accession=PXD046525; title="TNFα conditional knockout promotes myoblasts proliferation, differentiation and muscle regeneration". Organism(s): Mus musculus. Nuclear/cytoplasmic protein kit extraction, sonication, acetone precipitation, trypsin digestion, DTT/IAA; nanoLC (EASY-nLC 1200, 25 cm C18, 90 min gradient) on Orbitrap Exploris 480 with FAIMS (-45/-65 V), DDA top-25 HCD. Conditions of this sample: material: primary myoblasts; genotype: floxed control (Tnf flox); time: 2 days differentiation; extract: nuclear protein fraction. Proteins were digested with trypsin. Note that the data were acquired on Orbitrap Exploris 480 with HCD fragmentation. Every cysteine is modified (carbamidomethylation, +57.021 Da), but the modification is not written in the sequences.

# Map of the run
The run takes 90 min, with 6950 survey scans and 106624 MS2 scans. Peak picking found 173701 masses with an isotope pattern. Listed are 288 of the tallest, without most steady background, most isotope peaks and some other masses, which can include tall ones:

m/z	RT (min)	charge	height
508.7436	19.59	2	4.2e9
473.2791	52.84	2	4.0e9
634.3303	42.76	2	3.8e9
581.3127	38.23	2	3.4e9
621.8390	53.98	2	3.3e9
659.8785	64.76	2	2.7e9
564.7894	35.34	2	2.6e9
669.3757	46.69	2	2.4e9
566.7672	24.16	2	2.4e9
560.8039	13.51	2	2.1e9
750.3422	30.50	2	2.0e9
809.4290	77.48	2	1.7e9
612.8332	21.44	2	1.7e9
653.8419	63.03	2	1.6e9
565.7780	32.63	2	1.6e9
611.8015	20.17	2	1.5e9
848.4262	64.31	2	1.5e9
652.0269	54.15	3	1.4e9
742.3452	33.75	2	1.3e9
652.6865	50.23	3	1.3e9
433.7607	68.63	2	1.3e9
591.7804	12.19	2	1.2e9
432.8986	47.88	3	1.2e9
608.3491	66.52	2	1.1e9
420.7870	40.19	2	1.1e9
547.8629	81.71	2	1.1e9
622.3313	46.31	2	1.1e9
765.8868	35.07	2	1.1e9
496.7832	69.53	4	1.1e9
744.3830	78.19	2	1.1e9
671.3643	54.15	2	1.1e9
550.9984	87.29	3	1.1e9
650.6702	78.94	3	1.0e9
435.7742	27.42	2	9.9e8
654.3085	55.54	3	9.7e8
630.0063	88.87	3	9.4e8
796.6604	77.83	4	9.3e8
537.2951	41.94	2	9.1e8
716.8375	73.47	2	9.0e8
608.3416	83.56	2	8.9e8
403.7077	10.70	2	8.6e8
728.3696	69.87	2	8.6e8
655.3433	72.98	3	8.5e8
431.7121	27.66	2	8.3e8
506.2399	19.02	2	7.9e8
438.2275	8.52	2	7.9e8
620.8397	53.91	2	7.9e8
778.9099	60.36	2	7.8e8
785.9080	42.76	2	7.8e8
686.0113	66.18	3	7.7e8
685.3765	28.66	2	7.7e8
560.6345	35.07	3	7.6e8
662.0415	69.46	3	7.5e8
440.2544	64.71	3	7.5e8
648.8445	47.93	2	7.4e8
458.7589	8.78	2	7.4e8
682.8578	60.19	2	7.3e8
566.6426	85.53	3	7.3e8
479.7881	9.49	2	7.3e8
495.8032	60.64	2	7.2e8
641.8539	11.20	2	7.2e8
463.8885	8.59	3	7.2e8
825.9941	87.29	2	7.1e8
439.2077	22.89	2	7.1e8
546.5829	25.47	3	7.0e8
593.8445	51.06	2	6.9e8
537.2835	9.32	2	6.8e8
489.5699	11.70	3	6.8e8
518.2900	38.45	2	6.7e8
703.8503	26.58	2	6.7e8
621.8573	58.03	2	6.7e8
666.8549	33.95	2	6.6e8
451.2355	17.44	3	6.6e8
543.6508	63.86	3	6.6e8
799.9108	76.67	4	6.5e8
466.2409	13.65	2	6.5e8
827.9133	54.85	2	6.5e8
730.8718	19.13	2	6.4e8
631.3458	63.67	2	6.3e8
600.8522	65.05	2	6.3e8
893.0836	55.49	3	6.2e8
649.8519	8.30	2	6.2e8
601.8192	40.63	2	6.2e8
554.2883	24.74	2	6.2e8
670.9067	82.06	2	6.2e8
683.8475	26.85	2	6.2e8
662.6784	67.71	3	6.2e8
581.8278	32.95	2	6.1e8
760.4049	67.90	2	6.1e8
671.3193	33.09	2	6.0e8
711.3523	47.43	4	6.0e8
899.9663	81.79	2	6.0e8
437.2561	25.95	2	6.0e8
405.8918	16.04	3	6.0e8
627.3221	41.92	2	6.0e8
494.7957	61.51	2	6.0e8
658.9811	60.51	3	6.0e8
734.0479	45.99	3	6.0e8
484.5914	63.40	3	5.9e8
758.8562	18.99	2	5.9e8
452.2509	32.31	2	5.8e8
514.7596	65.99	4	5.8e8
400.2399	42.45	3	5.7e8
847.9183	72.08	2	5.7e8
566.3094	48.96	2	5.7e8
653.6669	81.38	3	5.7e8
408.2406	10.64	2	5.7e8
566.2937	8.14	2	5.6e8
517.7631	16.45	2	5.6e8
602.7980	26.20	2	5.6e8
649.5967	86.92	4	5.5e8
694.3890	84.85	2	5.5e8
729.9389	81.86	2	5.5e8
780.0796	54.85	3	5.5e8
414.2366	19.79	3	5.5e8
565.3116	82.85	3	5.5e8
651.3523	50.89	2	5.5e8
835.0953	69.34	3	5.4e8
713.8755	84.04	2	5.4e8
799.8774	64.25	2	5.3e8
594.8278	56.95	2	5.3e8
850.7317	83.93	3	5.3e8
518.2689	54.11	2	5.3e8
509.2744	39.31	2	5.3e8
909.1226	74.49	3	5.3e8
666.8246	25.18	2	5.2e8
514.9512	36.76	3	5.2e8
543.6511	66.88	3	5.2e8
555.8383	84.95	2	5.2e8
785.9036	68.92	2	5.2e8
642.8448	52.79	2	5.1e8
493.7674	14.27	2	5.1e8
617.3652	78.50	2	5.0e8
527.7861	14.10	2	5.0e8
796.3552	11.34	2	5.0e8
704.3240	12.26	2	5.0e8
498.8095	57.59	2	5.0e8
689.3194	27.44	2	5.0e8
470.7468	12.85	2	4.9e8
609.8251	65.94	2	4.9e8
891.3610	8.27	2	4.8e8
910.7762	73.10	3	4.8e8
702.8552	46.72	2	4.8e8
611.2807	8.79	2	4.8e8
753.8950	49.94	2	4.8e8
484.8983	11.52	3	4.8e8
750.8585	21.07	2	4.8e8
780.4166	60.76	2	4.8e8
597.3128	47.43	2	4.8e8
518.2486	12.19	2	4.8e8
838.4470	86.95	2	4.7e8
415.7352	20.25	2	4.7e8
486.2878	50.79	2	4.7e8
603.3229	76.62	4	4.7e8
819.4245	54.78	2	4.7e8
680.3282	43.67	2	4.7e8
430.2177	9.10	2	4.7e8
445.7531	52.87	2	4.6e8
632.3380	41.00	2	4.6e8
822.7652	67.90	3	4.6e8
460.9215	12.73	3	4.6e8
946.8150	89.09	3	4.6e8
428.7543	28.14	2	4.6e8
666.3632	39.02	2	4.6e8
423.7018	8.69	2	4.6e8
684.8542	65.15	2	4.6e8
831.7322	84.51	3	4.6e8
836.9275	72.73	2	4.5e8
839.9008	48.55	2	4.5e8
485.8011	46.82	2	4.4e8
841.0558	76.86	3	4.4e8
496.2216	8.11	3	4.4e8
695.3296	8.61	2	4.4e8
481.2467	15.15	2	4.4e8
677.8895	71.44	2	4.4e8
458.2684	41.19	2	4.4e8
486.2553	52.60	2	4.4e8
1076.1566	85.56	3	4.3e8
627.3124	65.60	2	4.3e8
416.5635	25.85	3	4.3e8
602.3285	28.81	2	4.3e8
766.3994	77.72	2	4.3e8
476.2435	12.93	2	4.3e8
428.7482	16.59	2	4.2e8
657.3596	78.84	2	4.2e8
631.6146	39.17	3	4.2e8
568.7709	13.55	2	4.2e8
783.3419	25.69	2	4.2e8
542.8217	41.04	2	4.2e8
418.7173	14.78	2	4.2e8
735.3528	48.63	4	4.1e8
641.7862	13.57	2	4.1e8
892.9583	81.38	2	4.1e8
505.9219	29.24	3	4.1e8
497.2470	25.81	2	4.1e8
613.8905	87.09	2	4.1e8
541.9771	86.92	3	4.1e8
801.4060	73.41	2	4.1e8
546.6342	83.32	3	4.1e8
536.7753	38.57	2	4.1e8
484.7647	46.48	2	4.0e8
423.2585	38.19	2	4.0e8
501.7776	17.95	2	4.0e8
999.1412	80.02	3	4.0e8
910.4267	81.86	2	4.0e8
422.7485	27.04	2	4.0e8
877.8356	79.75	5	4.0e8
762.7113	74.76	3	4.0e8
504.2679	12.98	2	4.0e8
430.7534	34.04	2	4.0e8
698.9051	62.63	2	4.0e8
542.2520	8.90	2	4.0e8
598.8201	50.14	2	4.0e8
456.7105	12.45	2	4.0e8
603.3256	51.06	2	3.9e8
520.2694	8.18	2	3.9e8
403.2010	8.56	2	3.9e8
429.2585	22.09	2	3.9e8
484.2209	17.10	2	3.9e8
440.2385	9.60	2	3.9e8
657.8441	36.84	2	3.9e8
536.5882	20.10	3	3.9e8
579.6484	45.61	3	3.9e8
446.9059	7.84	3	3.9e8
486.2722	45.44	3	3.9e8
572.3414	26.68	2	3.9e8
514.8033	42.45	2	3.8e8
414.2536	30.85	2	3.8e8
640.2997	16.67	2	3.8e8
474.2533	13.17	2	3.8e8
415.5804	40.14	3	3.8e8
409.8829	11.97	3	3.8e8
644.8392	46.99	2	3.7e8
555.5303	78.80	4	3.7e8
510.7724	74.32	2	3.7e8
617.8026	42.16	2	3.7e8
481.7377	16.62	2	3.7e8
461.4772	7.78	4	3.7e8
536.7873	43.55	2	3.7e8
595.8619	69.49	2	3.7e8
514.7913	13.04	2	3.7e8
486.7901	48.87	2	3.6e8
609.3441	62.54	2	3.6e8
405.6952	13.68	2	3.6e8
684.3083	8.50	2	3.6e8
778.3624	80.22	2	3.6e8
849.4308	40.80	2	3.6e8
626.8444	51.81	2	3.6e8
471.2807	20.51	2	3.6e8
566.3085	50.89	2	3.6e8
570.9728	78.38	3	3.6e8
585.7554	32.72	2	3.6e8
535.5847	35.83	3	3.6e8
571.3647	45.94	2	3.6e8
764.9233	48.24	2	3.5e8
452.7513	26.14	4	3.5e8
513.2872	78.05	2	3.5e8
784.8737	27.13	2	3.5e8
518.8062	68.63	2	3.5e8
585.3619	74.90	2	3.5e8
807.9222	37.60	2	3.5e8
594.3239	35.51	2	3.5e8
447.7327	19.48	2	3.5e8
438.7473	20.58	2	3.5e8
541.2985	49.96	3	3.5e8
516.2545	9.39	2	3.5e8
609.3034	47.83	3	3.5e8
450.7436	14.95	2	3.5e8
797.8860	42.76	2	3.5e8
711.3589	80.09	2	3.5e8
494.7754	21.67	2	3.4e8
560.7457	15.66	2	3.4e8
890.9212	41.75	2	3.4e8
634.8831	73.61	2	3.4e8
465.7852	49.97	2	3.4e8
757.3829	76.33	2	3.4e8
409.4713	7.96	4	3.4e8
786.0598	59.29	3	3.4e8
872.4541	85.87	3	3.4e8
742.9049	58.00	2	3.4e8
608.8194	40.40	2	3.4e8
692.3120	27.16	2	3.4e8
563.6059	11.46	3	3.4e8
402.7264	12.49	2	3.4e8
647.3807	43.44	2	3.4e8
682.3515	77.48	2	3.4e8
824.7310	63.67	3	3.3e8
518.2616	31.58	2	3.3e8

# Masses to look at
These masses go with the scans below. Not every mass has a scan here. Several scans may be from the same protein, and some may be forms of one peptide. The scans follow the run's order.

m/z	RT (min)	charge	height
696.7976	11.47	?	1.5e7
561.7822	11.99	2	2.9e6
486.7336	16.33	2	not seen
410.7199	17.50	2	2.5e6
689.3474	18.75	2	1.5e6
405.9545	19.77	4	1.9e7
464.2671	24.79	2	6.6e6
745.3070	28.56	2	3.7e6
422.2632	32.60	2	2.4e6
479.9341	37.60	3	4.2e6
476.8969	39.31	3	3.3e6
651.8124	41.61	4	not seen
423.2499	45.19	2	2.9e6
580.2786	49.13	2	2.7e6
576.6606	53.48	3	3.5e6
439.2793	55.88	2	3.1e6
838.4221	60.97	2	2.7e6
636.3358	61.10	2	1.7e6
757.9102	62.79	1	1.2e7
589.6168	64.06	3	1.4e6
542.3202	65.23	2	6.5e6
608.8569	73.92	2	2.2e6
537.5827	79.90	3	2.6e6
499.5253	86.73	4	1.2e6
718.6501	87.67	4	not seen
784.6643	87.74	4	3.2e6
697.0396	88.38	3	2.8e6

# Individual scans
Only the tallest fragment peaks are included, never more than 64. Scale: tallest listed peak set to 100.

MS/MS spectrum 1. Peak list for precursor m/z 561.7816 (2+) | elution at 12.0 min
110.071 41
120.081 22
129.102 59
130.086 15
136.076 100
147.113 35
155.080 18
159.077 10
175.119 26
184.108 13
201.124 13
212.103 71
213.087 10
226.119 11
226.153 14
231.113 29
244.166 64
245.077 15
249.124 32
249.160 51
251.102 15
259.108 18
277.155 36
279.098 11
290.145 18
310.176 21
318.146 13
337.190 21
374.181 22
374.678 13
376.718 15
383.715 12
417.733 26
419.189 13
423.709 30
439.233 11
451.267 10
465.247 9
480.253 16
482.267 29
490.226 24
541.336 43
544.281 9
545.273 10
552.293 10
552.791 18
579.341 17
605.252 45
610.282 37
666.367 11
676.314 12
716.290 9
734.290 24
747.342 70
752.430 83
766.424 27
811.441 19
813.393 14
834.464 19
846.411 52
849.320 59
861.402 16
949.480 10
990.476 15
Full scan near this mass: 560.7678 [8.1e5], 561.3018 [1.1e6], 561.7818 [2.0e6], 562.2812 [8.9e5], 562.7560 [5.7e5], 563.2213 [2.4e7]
Likeliest peptide: YLVHGNEYK (firm)
Protein: E3 ubiquitin-protein ligase RNF213 (Rnf213, E9Q555)
Annotation:
y1+ 147.113
y2+ 310.176
y5+ 610.282
y6+ 747.342
y7+ 846.411
y7++ 423.709
y8++ 480.253
b2+ 277.155
b7+ 813.393
y1-H2O+ 129.102
y1-NH3+ 130.086
b5-H2O+ 552.293
a2+ 249.160
imm. H 110.071
imm. Y 136.076

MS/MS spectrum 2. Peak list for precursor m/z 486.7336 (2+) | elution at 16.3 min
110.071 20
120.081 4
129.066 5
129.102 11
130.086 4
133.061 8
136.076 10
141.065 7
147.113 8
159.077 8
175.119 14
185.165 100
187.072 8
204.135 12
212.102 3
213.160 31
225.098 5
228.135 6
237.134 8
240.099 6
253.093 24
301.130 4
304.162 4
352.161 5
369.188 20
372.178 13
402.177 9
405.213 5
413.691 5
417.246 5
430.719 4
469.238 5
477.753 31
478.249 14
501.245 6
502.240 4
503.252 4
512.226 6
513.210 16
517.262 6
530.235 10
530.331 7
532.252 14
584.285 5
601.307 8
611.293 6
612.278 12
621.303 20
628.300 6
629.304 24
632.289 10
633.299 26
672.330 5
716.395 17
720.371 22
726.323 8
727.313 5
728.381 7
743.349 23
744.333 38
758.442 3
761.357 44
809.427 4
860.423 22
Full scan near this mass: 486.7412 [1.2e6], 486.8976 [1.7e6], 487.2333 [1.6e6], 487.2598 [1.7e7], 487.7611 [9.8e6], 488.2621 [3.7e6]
Likeliest peptide: DHVSLMDR (good)
Protein: E3 ubiquitin-protein ligase RNF213 (Rnf213, E9Q555)
Annotation:
y1+ 175.119
y5+ 621.303
y6+ 720.371
b2+ 253.093
b3+ 352.161
a2+ 225.098
imm. H 110.071

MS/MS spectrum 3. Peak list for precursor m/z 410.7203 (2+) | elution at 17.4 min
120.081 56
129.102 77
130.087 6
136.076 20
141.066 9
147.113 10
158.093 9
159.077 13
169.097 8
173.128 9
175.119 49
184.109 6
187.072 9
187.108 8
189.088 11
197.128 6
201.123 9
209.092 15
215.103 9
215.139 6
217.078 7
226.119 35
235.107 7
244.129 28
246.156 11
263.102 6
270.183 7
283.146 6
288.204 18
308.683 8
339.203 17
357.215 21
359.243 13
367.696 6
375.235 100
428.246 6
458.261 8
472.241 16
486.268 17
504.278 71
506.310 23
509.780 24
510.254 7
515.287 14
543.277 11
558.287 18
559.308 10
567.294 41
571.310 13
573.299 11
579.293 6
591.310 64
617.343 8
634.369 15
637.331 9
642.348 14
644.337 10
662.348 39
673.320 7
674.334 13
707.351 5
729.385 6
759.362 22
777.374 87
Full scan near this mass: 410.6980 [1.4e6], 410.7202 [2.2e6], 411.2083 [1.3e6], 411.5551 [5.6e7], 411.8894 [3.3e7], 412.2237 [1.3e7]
Likeliest peptide: ADQFIAR (firm)
Protein: E3 ubiquitin-protein ligase RNF213 (Rnf213, E9Q555)
Annotation:
y1+ 175.119
y2+ 246.156
y3+ 359.243
y4+ 506.310
y5+ 634.369
b2+ 187.072
y1-NH3+ 158.093
y5-NH3+ 617.343
a2+ 159.077
imm. F 120.081
Probable second peptide in the scan: VDKLDASESLR, 3+, precursor 411.56. Ions: b2+ 215.103, y2+ 288.204, y3+ 375.235, y4+ 504.278, b5+ 571.310, y5+ 591.310, b6+ 642.348, y6+ 662.348, y7+ 777.374

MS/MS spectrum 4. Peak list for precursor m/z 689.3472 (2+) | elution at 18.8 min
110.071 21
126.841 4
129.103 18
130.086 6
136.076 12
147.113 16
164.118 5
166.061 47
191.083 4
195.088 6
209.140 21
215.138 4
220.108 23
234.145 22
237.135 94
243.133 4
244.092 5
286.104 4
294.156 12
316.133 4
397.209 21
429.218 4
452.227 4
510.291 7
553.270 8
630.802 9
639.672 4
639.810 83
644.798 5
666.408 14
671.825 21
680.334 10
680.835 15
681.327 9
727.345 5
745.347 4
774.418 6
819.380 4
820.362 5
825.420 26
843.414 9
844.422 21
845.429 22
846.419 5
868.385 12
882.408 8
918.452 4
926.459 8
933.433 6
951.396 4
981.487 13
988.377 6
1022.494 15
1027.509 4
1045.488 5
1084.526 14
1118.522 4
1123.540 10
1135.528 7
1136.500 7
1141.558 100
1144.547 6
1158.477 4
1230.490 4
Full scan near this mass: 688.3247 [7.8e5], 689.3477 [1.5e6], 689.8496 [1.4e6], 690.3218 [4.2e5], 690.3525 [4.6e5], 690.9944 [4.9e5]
Likeliest peptide: VHGGTTPSMIYSK (firm)
Protein: E3 ubiquitin-protein ligase RNF213 (Rnf213, E9Q555)
Annotation:
y1+ 147.113
y2+ 234.145
y3+ 397.209
y4+ 510.291
y7+ 825.420
y8+ 926.459
y9+ 1027.509
y10+ 1084.526
y11+ 1141.558
y12++ 639.810
b2+ 237.135
b3+ 294.156
b5+ 452.227
b6+ 553.270
b9+ 868.385
b10+ 981.487
b11+ 1144.547
y1-H2O+ 129.103
y1-NH3+ 130.086
y11-H2O+ 1123.540
y12-H2O++ 630.802
a2+ 209.140
p-H2O++ 680.334
p-NH3++ 680.835
int HG 195.088
int PSM 316.133
int PSMI 429.218
imm. H 110.071
imm. Y 136.076

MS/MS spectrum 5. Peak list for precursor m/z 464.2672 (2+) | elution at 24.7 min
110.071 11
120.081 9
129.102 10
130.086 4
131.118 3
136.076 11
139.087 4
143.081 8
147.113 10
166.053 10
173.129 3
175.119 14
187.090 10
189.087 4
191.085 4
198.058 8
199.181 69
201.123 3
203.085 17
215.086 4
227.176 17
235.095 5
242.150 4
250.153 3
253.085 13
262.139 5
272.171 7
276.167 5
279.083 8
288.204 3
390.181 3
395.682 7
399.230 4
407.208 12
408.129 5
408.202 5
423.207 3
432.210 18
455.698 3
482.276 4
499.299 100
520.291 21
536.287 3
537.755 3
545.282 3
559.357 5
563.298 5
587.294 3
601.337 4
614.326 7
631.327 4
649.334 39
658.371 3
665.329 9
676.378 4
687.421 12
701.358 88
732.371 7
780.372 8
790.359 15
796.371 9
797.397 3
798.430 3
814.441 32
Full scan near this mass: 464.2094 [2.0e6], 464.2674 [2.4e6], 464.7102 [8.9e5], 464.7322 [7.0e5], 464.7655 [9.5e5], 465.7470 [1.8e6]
Likeliest peptide: ILSDPNIR (firm)
Protein: E3 ubiquitin-protein ligase RNF213 (Rnf213, E9Q555)
Annotation:
y1+ 175.119
y2+ 288.204
y4+ 499.299
y4++ 250.153
y5+ 614.326
y6+ 701.358
y7+ 814.441
b2+ 227.176
y4-NH3+ 482.276
a2+ 199.181
int LS-CO 173.129
int LS 201.123
Probable second peptide in the scan: M(+15.99)MEIMTR, 2+, precursor 464.21. Ions: y2+ 276.167, b2+ 279.083, y3+ 407.208, b3+ 408.129, y4+ 520.291, y5+ 649.334, y6+ 780.372

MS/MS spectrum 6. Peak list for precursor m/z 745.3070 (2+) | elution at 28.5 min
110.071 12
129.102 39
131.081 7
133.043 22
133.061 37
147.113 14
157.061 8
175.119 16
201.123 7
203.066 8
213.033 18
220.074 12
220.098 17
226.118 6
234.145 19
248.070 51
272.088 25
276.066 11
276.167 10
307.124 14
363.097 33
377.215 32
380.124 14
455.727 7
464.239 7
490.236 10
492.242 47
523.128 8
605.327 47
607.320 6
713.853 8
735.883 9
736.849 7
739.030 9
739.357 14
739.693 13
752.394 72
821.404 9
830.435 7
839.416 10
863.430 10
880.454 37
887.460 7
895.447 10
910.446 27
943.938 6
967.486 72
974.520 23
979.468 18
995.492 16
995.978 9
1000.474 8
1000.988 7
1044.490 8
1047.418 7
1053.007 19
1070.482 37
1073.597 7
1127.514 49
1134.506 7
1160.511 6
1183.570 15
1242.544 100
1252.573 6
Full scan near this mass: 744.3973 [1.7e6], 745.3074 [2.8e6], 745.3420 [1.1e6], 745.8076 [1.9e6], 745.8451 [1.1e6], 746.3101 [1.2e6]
Likeliest peptide: SCDCSQFLDTTR (firm)
Protein: E3 ubiquitin-protein ligase RNF213 (Rnf213, E9Q555)
Annotation:
y1+ 175.119
y2+ 276.167
y3+ 377.215
y4+ 492.242
y5+ 605.327
y6+ 752.394
y7+ 880.454
y8+ 967.486
y9+ 1127.514
y10+ 1242.544
b2+ 248.070
b3+ 363.097
b4+ 523.128
y7-NH3+ 863.430
a2+ 220.074
int CD 276.066
imm. C(cam) 133.043

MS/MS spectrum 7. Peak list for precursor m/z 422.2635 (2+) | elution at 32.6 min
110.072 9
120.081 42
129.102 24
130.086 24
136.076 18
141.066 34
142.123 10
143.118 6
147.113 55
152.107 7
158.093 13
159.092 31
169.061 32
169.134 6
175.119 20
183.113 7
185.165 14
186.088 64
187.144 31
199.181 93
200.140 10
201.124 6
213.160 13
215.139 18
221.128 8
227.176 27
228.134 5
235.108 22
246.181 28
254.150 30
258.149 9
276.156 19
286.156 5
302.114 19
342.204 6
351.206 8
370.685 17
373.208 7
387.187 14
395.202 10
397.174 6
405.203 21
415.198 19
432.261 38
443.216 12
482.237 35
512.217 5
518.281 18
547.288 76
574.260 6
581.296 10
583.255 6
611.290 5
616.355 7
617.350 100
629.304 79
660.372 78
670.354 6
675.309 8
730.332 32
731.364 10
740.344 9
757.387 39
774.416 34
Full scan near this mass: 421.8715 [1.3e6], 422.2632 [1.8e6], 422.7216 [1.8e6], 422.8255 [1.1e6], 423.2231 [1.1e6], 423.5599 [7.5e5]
Likeliest peptide: LIVIEEK (firm)
Protein: E3 ubiquitin-protein ligase RNF213 (Rnf213, E9Q555)
Annotation:
y1+ 147.113
y2+ 276.156
y3+ 405.203
y4+ 518.281
y5+ 617.350
b2+ 227.176
y1-H2O+ 129.102
y1-NH3+ 130.086
y2-H2O+ 258.149
y3-H2O+ 387.187
a2+ 199.181
int VIE 342.204
Probable second peptide in the scan: ANIDWVK, 2+, precursor 423.23. Ions: b2+ 186.088, y2+ 246.181, y3+ 432.261, y4+ 547.288, y5+ 660.372, y6+ 774.416

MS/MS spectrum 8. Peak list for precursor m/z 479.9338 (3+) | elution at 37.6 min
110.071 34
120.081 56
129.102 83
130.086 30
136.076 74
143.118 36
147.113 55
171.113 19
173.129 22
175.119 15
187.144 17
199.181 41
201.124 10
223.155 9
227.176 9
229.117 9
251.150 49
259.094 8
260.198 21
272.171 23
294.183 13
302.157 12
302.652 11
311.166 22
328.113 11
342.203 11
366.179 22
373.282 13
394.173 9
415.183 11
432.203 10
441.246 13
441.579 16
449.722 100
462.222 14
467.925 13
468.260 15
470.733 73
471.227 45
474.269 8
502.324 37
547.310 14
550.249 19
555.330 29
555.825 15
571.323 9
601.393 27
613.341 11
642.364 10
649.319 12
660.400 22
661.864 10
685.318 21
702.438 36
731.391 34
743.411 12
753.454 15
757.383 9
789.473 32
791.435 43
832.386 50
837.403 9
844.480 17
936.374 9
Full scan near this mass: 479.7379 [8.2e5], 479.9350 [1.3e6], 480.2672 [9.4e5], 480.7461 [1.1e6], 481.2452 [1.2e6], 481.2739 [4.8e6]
Likeliest peptide: YKEEVSTVELIK (firm)
Protein: E3 ubiquitin-protein ligase RNF213 (Rnf213, E9Q555)
Annotation:
y1+ 147.113
y2+ 260.198
y3+ 373.282
y3++ 187.144
y4+ 502.324
y5+ 601.393
y6+ 702.438
y7+ 789.473
b4+ 550.249
b5+ 649.319
b7+ 837.403
y1-H2O+ 129.102
y1-NH3+ 130.086
int VEL 342.203
imm. Y 136.076

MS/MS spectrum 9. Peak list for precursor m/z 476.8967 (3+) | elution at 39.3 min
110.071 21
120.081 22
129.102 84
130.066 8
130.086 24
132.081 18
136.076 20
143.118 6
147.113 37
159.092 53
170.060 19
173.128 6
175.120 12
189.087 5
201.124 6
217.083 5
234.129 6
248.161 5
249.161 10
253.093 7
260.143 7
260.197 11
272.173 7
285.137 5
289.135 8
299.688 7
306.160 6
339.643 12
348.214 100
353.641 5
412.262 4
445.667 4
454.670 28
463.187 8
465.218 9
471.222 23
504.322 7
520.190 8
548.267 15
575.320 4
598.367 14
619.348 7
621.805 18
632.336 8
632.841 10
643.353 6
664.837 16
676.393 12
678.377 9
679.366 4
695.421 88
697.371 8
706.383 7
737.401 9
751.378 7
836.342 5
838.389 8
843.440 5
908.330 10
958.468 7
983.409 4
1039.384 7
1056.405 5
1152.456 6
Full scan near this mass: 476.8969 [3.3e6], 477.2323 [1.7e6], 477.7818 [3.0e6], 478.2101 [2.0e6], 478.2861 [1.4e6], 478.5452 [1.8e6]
Likeliest peptide: WFHDHSDMLLK (firm)
Protein: E3 ubiquitin-protein ligase RNF213 (Rnf213, E9Q555)
Annotation:
y1+ 147.113
y2+ 260.197
y4+ 504.322
y5+ 619.348
y6+ 706.383
y7+ 843.440
y8+ 958.468
y9++ 548.267
y10++ 621.805
b7++ 463.187
b8+ 1056.405
y1-H2O+ 129.102
y1-NH3+ 130.086
a2+ 306.160
imm. H 110.071
imm. F 120.081
imm. W 159.092

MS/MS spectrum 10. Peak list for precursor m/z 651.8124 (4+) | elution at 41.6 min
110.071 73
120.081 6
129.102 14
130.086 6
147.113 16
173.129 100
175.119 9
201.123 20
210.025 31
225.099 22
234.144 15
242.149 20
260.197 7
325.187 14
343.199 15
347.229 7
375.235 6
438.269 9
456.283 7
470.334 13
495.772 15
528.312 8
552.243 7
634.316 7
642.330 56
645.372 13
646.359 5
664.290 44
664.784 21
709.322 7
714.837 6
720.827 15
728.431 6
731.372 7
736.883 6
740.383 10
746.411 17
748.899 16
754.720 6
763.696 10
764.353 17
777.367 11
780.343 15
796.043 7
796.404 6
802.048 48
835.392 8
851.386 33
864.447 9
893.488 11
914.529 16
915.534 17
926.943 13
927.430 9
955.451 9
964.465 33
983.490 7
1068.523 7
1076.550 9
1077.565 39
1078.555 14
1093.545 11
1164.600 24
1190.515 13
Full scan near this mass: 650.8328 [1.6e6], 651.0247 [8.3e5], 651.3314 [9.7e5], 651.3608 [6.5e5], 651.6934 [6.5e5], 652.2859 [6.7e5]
Likeliest peptide: TVDGEHLHEDSGLHIIAACNPYR (good)
Protein: E3 ubiquitin-protein ligase RNF213 (Rnf213, E9Q555)
Annotation:
y1+ 175.119
y5+ 709.322
y6+ 780.343
y7+ 851.386
y8+ 964.465
y9+ 1077.565
y16++ 926.943
y17++ 983.490
y20+++ 763.696
y21+++ 802.048
b2+ 201.123
b14++ 764.353
a2+ 173.129
imm. H 110.071
Probable second peptide in the scan: IQTLPNQNQSQTQPLLK, 3+, precursor 651.03. Ions: y1+ 147.113, b2+ 242.149, y2+ 260.197, b3+ 343.199, b4+ 456.283, y4+ 470.334, y8+ 914.529

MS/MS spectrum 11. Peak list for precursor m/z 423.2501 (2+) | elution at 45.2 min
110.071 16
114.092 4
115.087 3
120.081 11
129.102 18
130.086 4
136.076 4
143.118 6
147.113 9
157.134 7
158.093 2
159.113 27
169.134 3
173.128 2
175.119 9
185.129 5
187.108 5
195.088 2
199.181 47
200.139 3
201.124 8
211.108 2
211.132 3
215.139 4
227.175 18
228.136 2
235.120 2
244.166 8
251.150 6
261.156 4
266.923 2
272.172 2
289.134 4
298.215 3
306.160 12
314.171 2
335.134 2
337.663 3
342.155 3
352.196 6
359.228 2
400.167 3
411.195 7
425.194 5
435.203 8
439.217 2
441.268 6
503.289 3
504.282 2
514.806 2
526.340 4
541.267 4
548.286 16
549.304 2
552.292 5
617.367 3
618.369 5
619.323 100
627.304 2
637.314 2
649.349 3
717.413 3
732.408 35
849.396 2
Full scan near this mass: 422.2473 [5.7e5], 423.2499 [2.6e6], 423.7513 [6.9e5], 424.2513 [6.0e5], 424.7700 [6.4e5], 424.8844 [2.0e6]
Likeliest peptide: ILAIEMR (firm)
Protein: E3 ubiquitin-protein ligase RNF213 (Rnf213, E9Q555)
Annotation:
y1+ 175.119
y2+ 306.160
y3+ 435.203
y4+ 548.286
y5+ 619.323
y6+ 732.408
b2+ 227.175
b3+ 298.215
y1-NH3+ 158.093
y2-NH3+ 289.134
a2+ 199.181
int LA-CO 157.134
int LA 185.129
int AIE 314.171

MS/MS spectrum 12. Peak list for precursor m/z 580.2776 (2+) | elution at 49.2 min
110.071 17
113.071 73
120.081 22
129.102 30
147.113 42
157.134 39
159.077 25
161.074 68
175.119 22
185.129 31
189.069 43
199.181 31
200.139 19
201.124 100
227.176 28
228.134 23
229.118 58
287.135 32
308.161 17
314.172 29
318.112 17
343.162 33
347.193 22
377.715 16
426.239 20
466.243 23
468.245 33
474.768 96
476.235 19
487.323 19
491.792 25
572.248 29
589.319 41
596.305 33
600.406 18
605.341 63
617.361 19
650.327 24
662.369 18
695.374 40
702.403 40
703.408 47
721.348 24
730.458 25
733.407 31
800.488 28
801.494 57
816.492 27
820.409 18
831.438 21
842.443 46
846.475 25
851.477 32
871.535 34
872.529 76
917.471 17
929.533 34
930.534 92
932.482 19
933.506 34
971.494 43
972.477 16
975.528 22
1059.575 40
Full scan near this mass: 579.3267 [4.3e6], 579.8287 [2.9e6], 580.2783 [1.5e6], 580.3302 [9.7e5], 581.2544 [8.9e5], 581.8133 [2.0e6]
Likeliest peptide: GMEFVQSFSK (firm)
Protein: E3 ubiquitin-protein ligase RNF213 (Rnf213, E9Q555)
Annotation:
y1+ 147.113
y4+ 468.245
y5+ 596.305
y6+ 695.374
y7+ 842.443
y8+ 971.494
b2+ 189.069
b3+ 318.112
y1-H2O+ 129.102
a2+ 161.074
imm. F 120.081
Probable second peptide in the scan: VENLLLEAEK, 2+, precursor 579.33. Ions: b2+ 229.118, b3+ 343.162, y3+ 347.193, y4+ 476.235, y5+ 589.319, y6+ 702.403, y8+ 929.533

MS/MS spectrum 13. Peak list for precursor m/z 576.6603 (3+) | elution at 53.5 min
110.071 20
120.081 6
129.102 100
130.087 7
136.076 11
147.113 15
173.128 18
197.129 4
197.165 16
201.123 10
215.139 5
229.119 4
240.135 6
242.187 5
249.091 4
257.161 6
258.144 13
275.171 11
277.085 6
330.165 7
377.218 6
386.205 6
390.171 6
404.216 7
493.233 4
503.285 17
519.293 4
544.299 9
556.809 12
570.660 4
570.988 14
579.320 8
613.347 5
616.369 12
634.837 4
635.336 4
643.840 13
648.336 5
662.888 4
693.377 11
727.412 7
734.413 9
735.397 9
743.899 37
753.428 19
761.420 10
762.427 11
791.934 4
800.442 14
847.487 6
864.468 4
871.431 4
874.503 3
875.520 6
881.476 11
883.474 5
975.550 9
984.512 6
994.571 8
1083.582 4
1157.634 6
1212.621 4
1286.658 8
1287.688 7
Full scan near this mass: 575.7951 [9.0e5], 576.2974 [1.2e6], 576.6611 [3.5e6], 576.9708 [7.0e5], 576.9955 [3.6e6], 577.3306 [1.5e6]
Likeliest peptide: KITVEYLQHIVEQK (firm)
Protein: E3 ubiquitin-protein ligase RNF213 (Rnf213, E9Q555)
Annotation:
y1+ 147.113
y2+ 275.171
y3+ 404.216
y4+ 503.285
y5+ 616.369
y6+ 753.428
y6++ 377.218
y7+ 881.476
y8+ 994.571
y9+ 1157.634
y9++ 579.320
y10+ 1286.658
y10++ 643.840
y11++ 693.377
y12++ 743.899
y13++ 800.442
b2+ 242.187
b6+ 734.413
b7+ 847.487
b8+ 975.550
b9++ 556.809
b10++ 613.347
b11++ 662.888
b12++ 727.412
y1-H2O+ 129.102
y1-NH3+ 130.087
y2-H2O+ 257.161
y2-NH3+ 258.144
y3-H2O+ 386.205
y7-NH3+ 864.468
y10-H2O++ 634.837
y10-NH3++ 635.336
y12-NH3++ 735.397
y13-NH3++ 791.934
p-H2O+++ 570.660
p-NH3+++ 570.988
int TV-CO 173.128
int IT-H2O 197.129
int TV 201.123
int IT 215.139
int VE 229.119
int TVE 330.165
int TVEY 493.233
imm. H 110.071
imm. Y 136.076

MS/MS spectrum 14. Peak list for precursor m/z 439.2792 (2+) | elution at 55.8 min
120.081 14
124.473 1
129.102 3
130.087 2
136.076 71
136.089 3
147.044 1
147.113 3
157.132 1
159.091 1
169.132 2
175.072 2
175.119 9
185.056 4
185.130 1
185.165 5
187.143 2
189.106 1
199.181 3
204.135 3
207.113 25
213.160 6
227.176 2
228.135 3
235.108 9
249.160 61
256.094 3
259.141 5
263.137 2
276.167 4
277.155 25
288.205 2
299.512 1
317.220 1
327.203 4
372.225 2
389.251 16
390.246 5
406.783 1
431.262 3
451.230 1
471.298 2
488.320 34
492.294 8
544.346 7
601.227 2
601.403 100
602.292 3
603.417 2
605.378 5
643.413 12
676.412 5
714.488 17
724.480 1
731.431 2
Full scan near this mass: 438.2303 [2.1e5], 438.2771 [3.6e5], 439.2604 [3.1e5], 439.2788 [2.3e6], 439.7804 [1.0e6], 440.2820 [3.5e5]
Likeliest peptide: YLLVLTR (firm)
Protein: E3 ubiquitin-protein ligase RNF213 (Rnf213, E9Q555)
Annotation:
y1+ 175.119
y2+ 276.167
y3+ 389.251
y4+ 488.320
y5+ 601.403
y6+ 714.488
b2+ 277.155
b3-H2O+ 372.225
b4-H2O+ 471.298
a2+ 249.160
int LV-CO 185.165
int LL-CO 199.181
int LV 213.160
int LL 227.176
imm. Y 136.076
Probable second peptide in the scan: SFVLNLGK, 2+, precursor 439.26. Ions: y1+ 147.113, y2+ 204.135, b2+ 235.108, y3+ 317.220, y4+ 431.262, y5+ 544.346, y6+ 643.413

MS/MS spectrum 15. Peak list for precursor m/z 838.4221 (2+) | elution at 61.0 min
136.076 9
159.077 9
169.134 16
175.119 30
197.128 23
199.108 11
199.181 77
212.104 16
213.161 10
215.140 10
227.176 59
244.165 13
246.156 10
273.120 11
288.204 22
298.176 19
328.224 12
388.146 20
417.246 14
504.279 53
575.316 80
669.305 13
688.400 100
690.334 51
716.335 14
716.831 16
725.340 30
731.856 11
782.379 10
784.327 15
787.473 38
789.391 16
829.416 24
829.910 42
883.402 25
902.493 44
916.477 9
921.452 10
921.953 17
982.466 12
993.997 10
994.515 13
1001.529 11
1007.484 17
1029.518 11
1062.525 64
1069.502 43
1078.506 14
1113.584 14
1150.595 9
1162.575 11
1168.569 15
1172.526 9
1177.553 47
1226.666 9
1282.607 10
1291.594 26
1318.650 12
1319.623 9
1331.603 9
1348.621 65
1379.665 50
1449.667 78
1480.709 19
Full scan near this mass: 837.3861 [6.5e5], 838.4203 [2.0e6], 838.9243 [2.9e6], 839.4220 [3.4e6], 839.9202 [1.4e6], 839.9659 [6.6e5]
Likeliest peptide: LLTGNDCDVLASELR (firm)
Protein: E3 ubiquitin-protein ligase RNF213 (Rnf213, E9Q555)
Annotation:
y1+ 175.119
y2+ 288.204
y3+ 417.246
y4+ 504.279
y5+ 575.316
y6+ 688.400
y7+ 787.473
y8+ 902.493
y9+ 1062.525
y10+ 1177.553
y11+ 1291.594
y12+ 1348.621
y13+ 1449.667
y13++ 725.340
b2+ 227.176
b3+ 328.224
y12-NH3+ 1331.603
y13-H2O++ 716.335
y13-NH3++ 716.831
a2+ 199.181
p-H2O++ 829.416
p-NH3++ 829.910
int TG 159.077
int LT-H2O 197.128
int VL 213.161
int LT 215.140
int TGN 273.120
int TGND 388.146

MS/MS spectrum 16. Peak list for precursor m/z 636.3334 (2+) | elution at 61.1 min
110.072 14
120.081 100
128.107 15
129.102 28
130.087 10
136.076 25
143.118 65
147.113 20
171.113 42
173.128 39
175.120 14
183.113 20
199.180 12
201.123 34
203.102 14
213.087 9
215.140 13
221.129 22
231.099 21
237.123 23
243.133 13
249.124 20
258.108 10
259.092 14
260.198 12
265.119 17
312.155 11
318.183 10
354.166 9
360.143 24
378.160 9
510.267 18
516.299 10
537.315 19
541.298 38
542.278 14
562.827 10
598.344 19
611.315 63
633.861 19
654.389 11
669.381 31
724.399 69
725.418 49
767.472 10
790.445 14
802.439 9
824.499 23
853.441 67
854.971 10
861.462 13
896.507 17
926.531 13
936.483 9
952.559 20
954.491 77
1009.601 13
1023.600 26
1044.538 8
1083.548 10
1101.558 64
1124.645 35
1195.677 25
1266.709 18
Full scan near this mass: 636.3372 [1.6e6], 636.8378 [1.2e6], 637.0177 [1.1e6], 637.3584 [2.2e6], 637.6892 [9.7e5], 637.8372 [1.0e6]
Likeliest peptide: AVFTEITTFSR (firm)
Protein: E3 ubiquitin-protein ligase RNF213 (Rnf213, E9Q555)
Annotation:
y1+ 175.120
y4+ 510.267
y5+ 611.315
y6+ 724.399
y7+ 853.441
y8+ 954.491
y9+ 1101.558
b2+ 171.113
b3+ 318.183
y8-H2O+ 936.483
y9-H2O+ 1083.548
y9-H2O++ 542.278
a2+ 143.118
int TT 203.102
int TE-H2O 213.087
int IT 215.140
int FT-CO 221.129
int TE 231.099
int EI 243.133
int FT 249.124
imm. F 120.081

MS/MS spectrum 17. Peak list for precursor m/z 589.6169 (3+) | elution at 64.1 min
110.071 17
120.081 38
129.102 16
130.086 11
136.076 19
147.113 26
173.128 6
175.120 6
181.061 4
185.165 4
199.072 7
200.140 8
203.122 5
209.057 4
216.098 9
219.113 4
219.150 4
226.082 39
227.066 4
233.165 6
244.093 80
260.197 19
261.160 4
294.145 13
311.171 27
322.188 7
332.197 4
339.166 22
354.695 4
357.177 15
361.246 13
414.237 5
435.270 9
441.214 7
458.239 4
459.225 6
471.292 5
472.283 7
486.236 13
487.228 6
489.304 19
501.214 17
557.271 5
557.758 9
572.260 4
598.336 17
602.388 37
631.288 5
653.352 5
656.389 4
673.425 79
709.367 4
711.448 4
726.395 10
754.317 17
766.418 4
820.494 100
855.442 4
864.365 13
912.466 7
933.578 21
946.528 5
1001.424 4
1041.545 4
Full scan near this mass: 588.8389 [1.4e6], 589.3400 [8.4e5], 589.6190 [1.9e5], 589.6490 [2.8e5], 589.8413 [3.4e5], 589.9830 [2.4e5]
Likeliest peptide: RDWNYEHLFMDIK (firm)
Protein: E3 ubiquitin-protein ligase RNF213 (Rnf213, E9Q555)
Annotation:
y1+ 147.113
y2+ 260.197
y6+ 766.418
b4+ 572.260
b6+ 864.365
b7+ 1001.424
b7++ 501.214
b8++ 557.758
b9++ 631.288
y1-H2O+ 129.102
y1-NH3+ 130.086
imm. H 110.071
imm. F 120.081
imm. Y 136.076
Probable second peptide in the scan: FVVHGLTTGEQYIFR, 3+, precursor 589.65. Ions: y1+ 175.120, y2+ 322.188, y3+ 435.270, y4+ 598.336, y5+ 726.395, y6+ 855.442

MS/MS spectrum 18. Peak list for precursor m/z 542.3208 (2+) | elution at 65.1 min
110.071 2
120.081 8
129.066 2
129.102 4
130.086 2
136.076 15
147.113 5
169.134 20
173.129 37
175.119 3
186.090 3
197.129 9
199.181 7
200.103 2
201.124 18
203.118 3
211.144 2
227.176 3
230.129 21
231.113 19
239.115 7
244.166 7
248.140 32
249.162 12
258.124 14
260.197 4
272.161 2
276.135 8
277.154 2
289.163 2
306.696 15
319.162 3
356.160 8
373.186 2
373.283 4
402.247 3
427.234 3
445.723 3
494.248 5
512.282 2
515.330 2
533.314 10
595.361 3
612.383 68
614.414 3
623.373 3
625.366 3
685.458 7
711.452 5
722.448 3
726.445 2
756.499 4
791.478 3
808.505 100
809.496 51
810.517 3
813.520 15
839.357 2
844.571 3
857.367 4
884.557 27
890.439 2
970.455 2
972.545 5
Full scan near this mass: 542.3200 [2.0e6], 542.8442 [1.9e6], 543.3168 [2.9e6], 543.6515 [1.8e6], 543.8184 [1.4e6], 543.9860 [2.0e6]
Likeliest peptide: QFPVPLINR (firm)
Protein: E3 ubiquitin-protein ligase RNF213 (Rnf213, E9Q555)
Annotation:
y1+ 175.119
y2+ 289.163
y3+ 402.247
y4+ 515.330
y5+ 612.383
y5++ 306.696
y6+ 711.452
y7+ 808.505
b2+ 276.135
b3+ 373.186
y5-NH3+ 595.361
y7-NH3+ 791.478
b2-H2O+ 258.124
b3-NH3+ 356.160
a2+ 248.140
p-H2O++ 533.314
int PV-CO 169.134
int PV 197.129
int LI-CO 199.181
int PL 211.144
int LI 227.176
imm. F 120.081
Probable second peptide in the scan: LYSVSYLLK, 2+, precursor 543.31. Ions: y1+ 147.113, y2+ 260.197, b2+ 277.154, y3+ 373.283, y5+ 623.373, y6+ 722.448, y8+ 972.545

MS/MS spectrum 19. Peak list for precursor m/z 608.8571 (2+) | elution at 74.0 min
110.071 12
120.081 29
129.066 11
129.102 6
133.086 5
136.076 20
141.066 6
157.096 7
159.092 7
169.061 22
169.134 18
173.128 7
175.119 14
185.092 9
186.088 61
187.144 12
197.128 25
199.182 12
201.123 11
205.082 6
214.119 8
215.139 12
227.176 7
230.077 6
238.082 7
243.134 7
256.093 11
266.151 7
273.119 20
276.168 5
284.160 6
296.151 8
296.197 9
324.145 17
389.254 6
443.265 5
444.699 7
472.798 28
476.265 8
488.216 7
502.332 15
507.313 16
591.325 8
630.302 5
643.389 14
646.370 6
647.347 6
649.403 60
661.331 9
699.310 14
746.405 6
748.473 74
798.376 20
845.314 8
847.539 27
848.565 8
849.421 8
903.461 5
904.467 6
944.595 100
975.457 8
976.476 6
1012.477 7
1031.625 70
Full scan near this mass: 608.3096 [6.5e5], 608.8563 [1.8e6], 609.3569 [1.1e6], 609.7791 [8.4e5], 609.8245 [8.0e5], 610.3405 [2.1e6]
Likeliest peptide: GQSPVVFILTR (firm)
Protein: E3 ubiquitin-protein ligase RNF213 (Rnf213, E9Q555)
Annotation:
y1+ 175.119
y2+ 276.168
y3+ 389.254
y4+ 502.332
y5+ 649.403
y6+ 748.473
y7+ 847.539
y8+ 944.595
y8++ 472.798
y9+ 1031.625
b2+ 186.088
b3+ 273.119
y9-H2O++ 507.313
b2-NH3+ 169.061
b3-NH3+ 256.093
int SP-CO 157.096
int PV-CO 169.134
int SP 185.092
int LT-CO 187.144
int PV 197.128
int IL-CO 199.182
int LT 215.139
int IL 227.176
int SPV-H2O 266.151
int SPV 284.160
int PVV 296.197
int PVVF 443.265
imm. F 120.081

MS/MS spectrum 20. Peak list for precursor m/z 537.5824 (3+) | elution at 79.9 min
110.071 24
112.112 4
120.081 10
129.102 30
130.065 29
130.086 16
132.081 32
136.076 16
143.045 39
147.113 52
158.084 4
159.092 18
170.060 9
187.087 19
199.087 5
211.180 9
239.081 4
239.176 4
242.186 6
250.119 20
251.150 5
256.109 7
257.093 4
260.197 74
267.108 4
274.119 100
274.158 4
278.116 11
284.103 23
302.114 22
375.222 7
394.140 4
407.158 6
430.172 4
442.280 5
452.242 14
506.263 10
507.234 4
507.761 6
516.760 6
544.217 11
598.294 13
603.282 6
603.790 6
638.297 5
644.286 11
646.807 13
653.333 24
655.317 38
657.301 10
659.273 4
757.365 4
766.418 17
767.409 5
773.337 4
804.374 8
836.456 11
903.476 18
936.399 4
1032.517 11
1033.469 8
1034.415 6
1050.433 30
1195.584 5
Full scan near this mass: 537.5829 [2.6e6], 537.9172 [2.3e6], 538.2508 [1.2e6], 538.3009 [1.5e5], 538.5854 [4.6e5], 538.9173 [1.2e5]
Against scan 17, this peptide measures about 156.10 Da lighter. Recurring here: that scan's y1+, y2+ and y6+.
Likeliest peptide: DWNYEHLFMDIK (firm)
Protein: E3 ubiquitin-protein ligase RNF213 (Rnf213, E9Q555)
Annotation:
y1+ 147.113
y2+ 260.197
y3+ 375.222
y4+ 506.263
y5+ 653.333
y6+ 766.418
y7+ 903.476
y7++ 452.242
y8+ 1032.517
y8++ 516.760
y9+ 1195.584
y9++ 598.294
y10++ 655.317
b2+ 302.114
y1-H2O+ 129.102
y1-NH3+ 130.086
y2-H2O+ 242.186
y8-H2O++ 507.761
y10-NH3++ 646.807
b2-H2O+ 284.103
a2+ 274.119
int NY-CO 250.119
int HL 251.150
int EH 267.108
int NY 278.116
int FMD 394.140
int NYE 407.158
int YEH 430.172
int NYEH 544.217
imm. H 110.071
imm. F 120.081
imm. Y 136.076
imm. W 159.092

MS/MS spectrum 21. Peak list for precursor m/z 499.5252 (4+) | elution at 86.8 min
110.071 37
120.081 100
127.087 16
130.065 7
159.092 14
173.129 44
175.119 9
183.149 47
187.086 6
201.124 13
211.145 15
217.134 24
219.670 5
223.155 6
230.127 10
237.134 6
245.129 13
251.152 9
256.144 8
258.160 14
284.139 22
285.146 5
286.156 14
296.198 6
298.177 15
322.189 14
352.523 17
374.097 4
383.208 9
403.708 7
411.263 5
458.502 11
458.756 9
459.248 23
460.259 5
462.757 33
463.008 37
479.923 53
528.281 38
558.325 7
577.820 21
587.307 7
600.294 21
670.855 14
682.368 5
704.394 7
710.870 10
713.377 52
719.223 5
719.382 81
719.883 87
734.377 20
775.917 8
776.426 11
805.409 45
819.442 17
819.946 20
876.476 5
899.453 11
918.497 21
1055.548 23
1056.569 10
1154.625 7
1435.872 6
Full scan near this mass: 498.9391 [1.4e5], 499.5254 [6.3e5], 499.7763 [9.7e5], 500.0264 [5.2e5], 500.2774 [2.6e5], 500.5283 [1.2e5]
Likeliest peptide: FPLSLPWVHLAFQHFR (firm)
Protein: E3 ubiquitin-protein ligase RNF213 (Rnf213, E9Q555)
Annotation:
y1+ 175.119
y2+ 322.189
y3+ 459.248
y3++ 230.127
y4+ 587.307
y5+ 734.377
y6+ 805.409
y7+ 918.497
y8+ 1055.548
y8++ 528.281
y8+++ 352.523
y9+ 1154.625
y9++ 577.820
y10++ 670.855
y11++ 719.382
y11+++ 479.923
y12++ 775.917
y13++ 819.442
y15++++ 462.757
b2+ 245.129
b5+ 558.325
y11-NH3++ 710.870
a2+ 217.134
int LS-CO 173.129
int PL-CO 183.149
int LS 201.124
int PL 211.145
int HL-CO 223.155
int VH 237.134
int HL 251.152
int PW-CO 256.144
int WV-CO 258.160
int PW 284.139
int WV 286.156
int PLS 298.177
int PWV 383.208
int PLSL 411.263
int LAFQ 460.259
int PWVHLA 704.394
imm. H 110.071
imm. F 120.081
imm. W 159.092
y15++++ isotope 463.008
y11++ isotope 719.883
y12++ isotope 776.426
y13++ isotope 819.946

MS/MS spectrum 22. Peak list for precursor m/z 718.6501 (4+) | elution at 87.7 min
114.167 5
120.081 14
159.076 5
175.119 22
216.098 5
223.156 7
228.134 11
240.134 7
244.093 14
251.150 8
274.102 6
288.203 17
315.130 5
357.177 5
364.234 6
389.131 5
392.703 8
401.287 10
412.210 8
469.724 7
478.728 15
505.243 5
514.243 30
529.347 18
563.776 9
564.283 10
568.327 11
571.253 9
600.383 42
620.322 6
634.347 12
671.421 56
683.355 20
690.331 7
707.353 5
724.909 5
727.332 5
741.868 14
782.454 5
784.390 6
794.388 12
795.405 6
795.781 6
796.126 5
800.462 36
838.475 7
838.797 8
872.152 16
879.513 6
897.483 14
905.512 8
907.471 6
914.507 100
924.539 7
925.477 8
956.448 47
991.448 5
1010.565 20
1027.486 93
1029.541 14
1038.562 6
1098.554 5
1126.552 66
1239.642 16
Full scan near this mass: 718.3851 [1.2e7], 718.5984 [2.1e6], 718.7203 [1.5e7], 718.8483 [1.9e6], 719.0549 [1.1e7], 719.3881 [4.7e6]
Likeliest peptide: GTVTEMAVHVATILLCGHNQILKPLR (tentative)
Protein: E3 ubiquitin-protein ligase RNF213 (Rnf213, E9Q555), if the peptide is right
Annotation:
y1+ 175.119
y2+ 288.203
y12++ 724.909
y22+++ 838.475
y23+++ 872.152
b2+ 159.076
y15-H2O++ 879.513
b3-H2O+ 240.134
Probable second peptide in the scan: HILGFDTGDAVLNEAAQILR, 3+, precursor 718.39. Ions: b2+ 251.150, b3+ 364.234, y3+ 401.287, y4+ 529.347, b5+ 568.327, y5+ 600.383, y6+ 671.421, b6+ 683.355, y7+ 800.462, y8+ 914.507, b9+ 956.448, b10+ 1027.486, b11+ 1126.552, b12+ 1239.642

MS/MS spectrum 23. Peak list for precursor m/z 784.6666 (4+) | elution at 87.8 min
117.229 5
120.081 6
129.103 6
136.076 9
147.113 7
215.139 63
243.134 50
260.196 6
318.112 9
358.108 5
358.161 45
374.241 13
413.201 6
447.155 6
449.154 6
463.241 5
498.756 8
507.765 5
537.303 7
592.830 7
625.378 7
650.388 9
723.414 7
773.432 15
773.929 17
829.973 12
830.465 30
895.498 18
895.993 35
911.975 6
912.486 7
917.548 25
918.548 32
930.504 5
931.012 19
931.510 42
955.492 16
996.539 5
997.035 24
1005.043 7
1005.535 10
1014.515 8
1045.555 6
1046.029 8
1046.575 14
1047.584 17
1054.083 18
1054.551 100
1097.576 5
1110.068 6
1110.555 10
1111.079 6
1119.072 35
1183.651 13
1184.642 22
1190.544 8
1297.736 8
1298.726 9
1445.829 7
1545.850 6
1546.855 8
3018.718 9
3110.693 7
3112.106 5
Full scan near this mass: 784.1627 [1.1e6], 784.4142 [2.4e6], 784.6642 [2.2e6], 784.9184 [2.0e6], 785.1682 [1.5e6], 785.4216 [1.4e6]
Likeliest peptide: RQGLGLCGTALVSYLISLHNNMVYTVQK (good)
Protein: E3 ubiquitin-protein ligase RNF213 (Rnf213, E9Q555)
Annotation:
y1+ 147.113
y3+ 374.241
y15++ 911.975
y16++ 955.492
y17++ 1005.043
b6+ 625.378
b10+ 1014.515
b10++ 507.765
b17++ 895.498
y1-H2O+ 129.103
b8-NH3++ 413.201
b9-H2O++ 463.241
b10-H2O++ 498.756
b11-NH3+ 1110.555
imm. Y 136.076
b17++ isotope 895.993
Probable second peptide in the scan: IEDMAMLTFLHEPAVLYNLK, 3+, precursor 783.41. Ions: b2+ 243.134, y2+ 260.196, b3+ 358.161, y4+ 537.303, y5+ 650.388, y8+ 917.548, y10+ 1183.651

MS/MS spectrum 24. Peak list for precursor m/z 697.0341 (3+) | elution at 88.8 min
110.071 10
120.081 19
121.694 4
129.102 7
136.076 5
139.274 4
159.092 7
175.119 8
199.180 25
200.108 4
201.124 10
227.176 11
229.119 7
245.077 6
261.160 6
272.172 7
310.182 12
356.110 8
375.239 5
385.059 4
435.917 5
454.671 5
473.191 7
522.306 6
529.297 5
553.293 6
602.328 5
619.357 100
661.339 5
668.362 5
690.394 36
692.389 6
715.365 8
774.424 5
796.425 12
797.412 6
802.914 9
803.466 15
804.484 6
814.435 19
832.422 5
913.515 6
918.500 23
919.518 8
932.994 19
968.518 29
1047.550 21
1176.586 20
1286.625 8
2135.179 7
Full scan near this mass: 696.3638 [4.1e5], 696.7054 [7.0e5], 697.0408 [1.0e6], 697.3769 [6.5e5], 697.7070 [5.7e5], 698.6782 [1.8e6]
Likeliest peptide: QSVTIGEVVEEDLAPFSLR (firm)
Protein: E3 ubiquitin-protein ligase RNF213 (Rnf213, E9Q555)
Annotation:
y1+ 175.119
y3+ 375.239
y4+ 522.306
y5+ 619.357
y5++ 310.182
y6+ 690.394
y7+ 803.466
y8+ 918.500
y9+ 1047.550
y10+ 1176.586
b5+ 529.297
b7+ 715.365
b8+ 814.435
b9+ 913.515
b12+ 1286.625
y5-NH3+ 602.328
b8-H2O+ 796.425
b8-NH3+ 797.412
int VT 201.124
int EV 229.119
int ED 245.077
int VEED 473.191
imm. F 120.081

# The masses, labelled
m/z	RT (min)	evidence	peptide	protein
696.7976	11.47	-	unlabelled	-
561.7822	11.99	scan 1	YLVHGNEYK	Rnf213
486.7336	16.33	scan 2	DHVSLMDR	Rnf213
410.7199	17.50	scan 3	ADQFIAR	Rnf213
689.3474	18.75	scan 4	VHGGTTPSMIYSK	Rnf213
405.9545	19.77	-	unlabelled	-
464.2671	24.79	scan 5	ILSDPNIR	Rnf213
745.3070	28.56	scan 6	SCDCSQFLDTTR	Rnf213
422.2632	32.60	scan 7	LIVIEEK	Rnf213
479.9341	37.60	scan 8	YKEEVSTVELIK	Rnf213
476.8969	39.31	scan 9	WFHDHSDMLLK	Rnf213
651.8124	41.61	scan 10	TVDGEHLHEDSGLHIIAACNPYR	Rnf213
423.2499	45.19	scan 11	ILAIEMR	Rnf213
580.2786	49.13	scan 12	GMEFVQSFSK	Rnf213
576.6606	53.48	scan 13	KITVEYLQHIVEQK	Rnf213
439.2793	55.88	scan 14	YLLVLTR	Rnf213
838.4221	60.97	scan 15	LLTGNDCDVLASELR	Rnf213
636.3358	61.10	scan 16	AVFTEITTFSR	Rnf213
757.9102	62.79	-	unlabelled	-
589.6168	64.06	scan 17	RDWNYEHLFMDIK	Rnf213
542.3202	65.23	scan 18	QFPVPLINR	Rnf213
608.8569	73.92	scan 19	GQSPVVFILTR	Rnf213
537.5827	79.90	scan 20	DWNYEHLFMDIK	Rnf213
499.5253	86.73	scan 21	FPLSLPWVHLAFQHFR	Rnf213
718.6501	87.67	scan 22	GTVTEMAVHVATILLCGHNQILKPLR (uncertain)	Rnf213, if the peptide is right
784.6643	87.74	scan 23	RQGLGLCGTALVSYLISLHNNMVYTVQK	Rnf213
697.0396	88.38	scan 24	QSVTIGEVVEEDLAPFSLR	Rnf213

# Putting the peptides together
- Scans 1, 2, 3, 4, 5, 6, 7, 8, 9, 10, 11, 12, 13, 14, 15, 16, 17, 18, 19, 20, 21, 23 and 24: 23 peptides of E3 ubiquitin-protein ligase RNF213 (Rnf213, E9Q555). These scans cover residues 2238-2256, 2364-2370, 2412-2424, 2467-2489, 2611-2621, 2969-2980, 3001-3007, 3107-3113, 3119-3127, 3162-3168, 3272-3297, 3468-3479, 3757-3772, 4237-4246, 4265-4281, 4355-4362, 4520-4530, 4689-4702, 4816-4843 and 4926-4938 of its 5148 residues. Scan 22 may belong here too.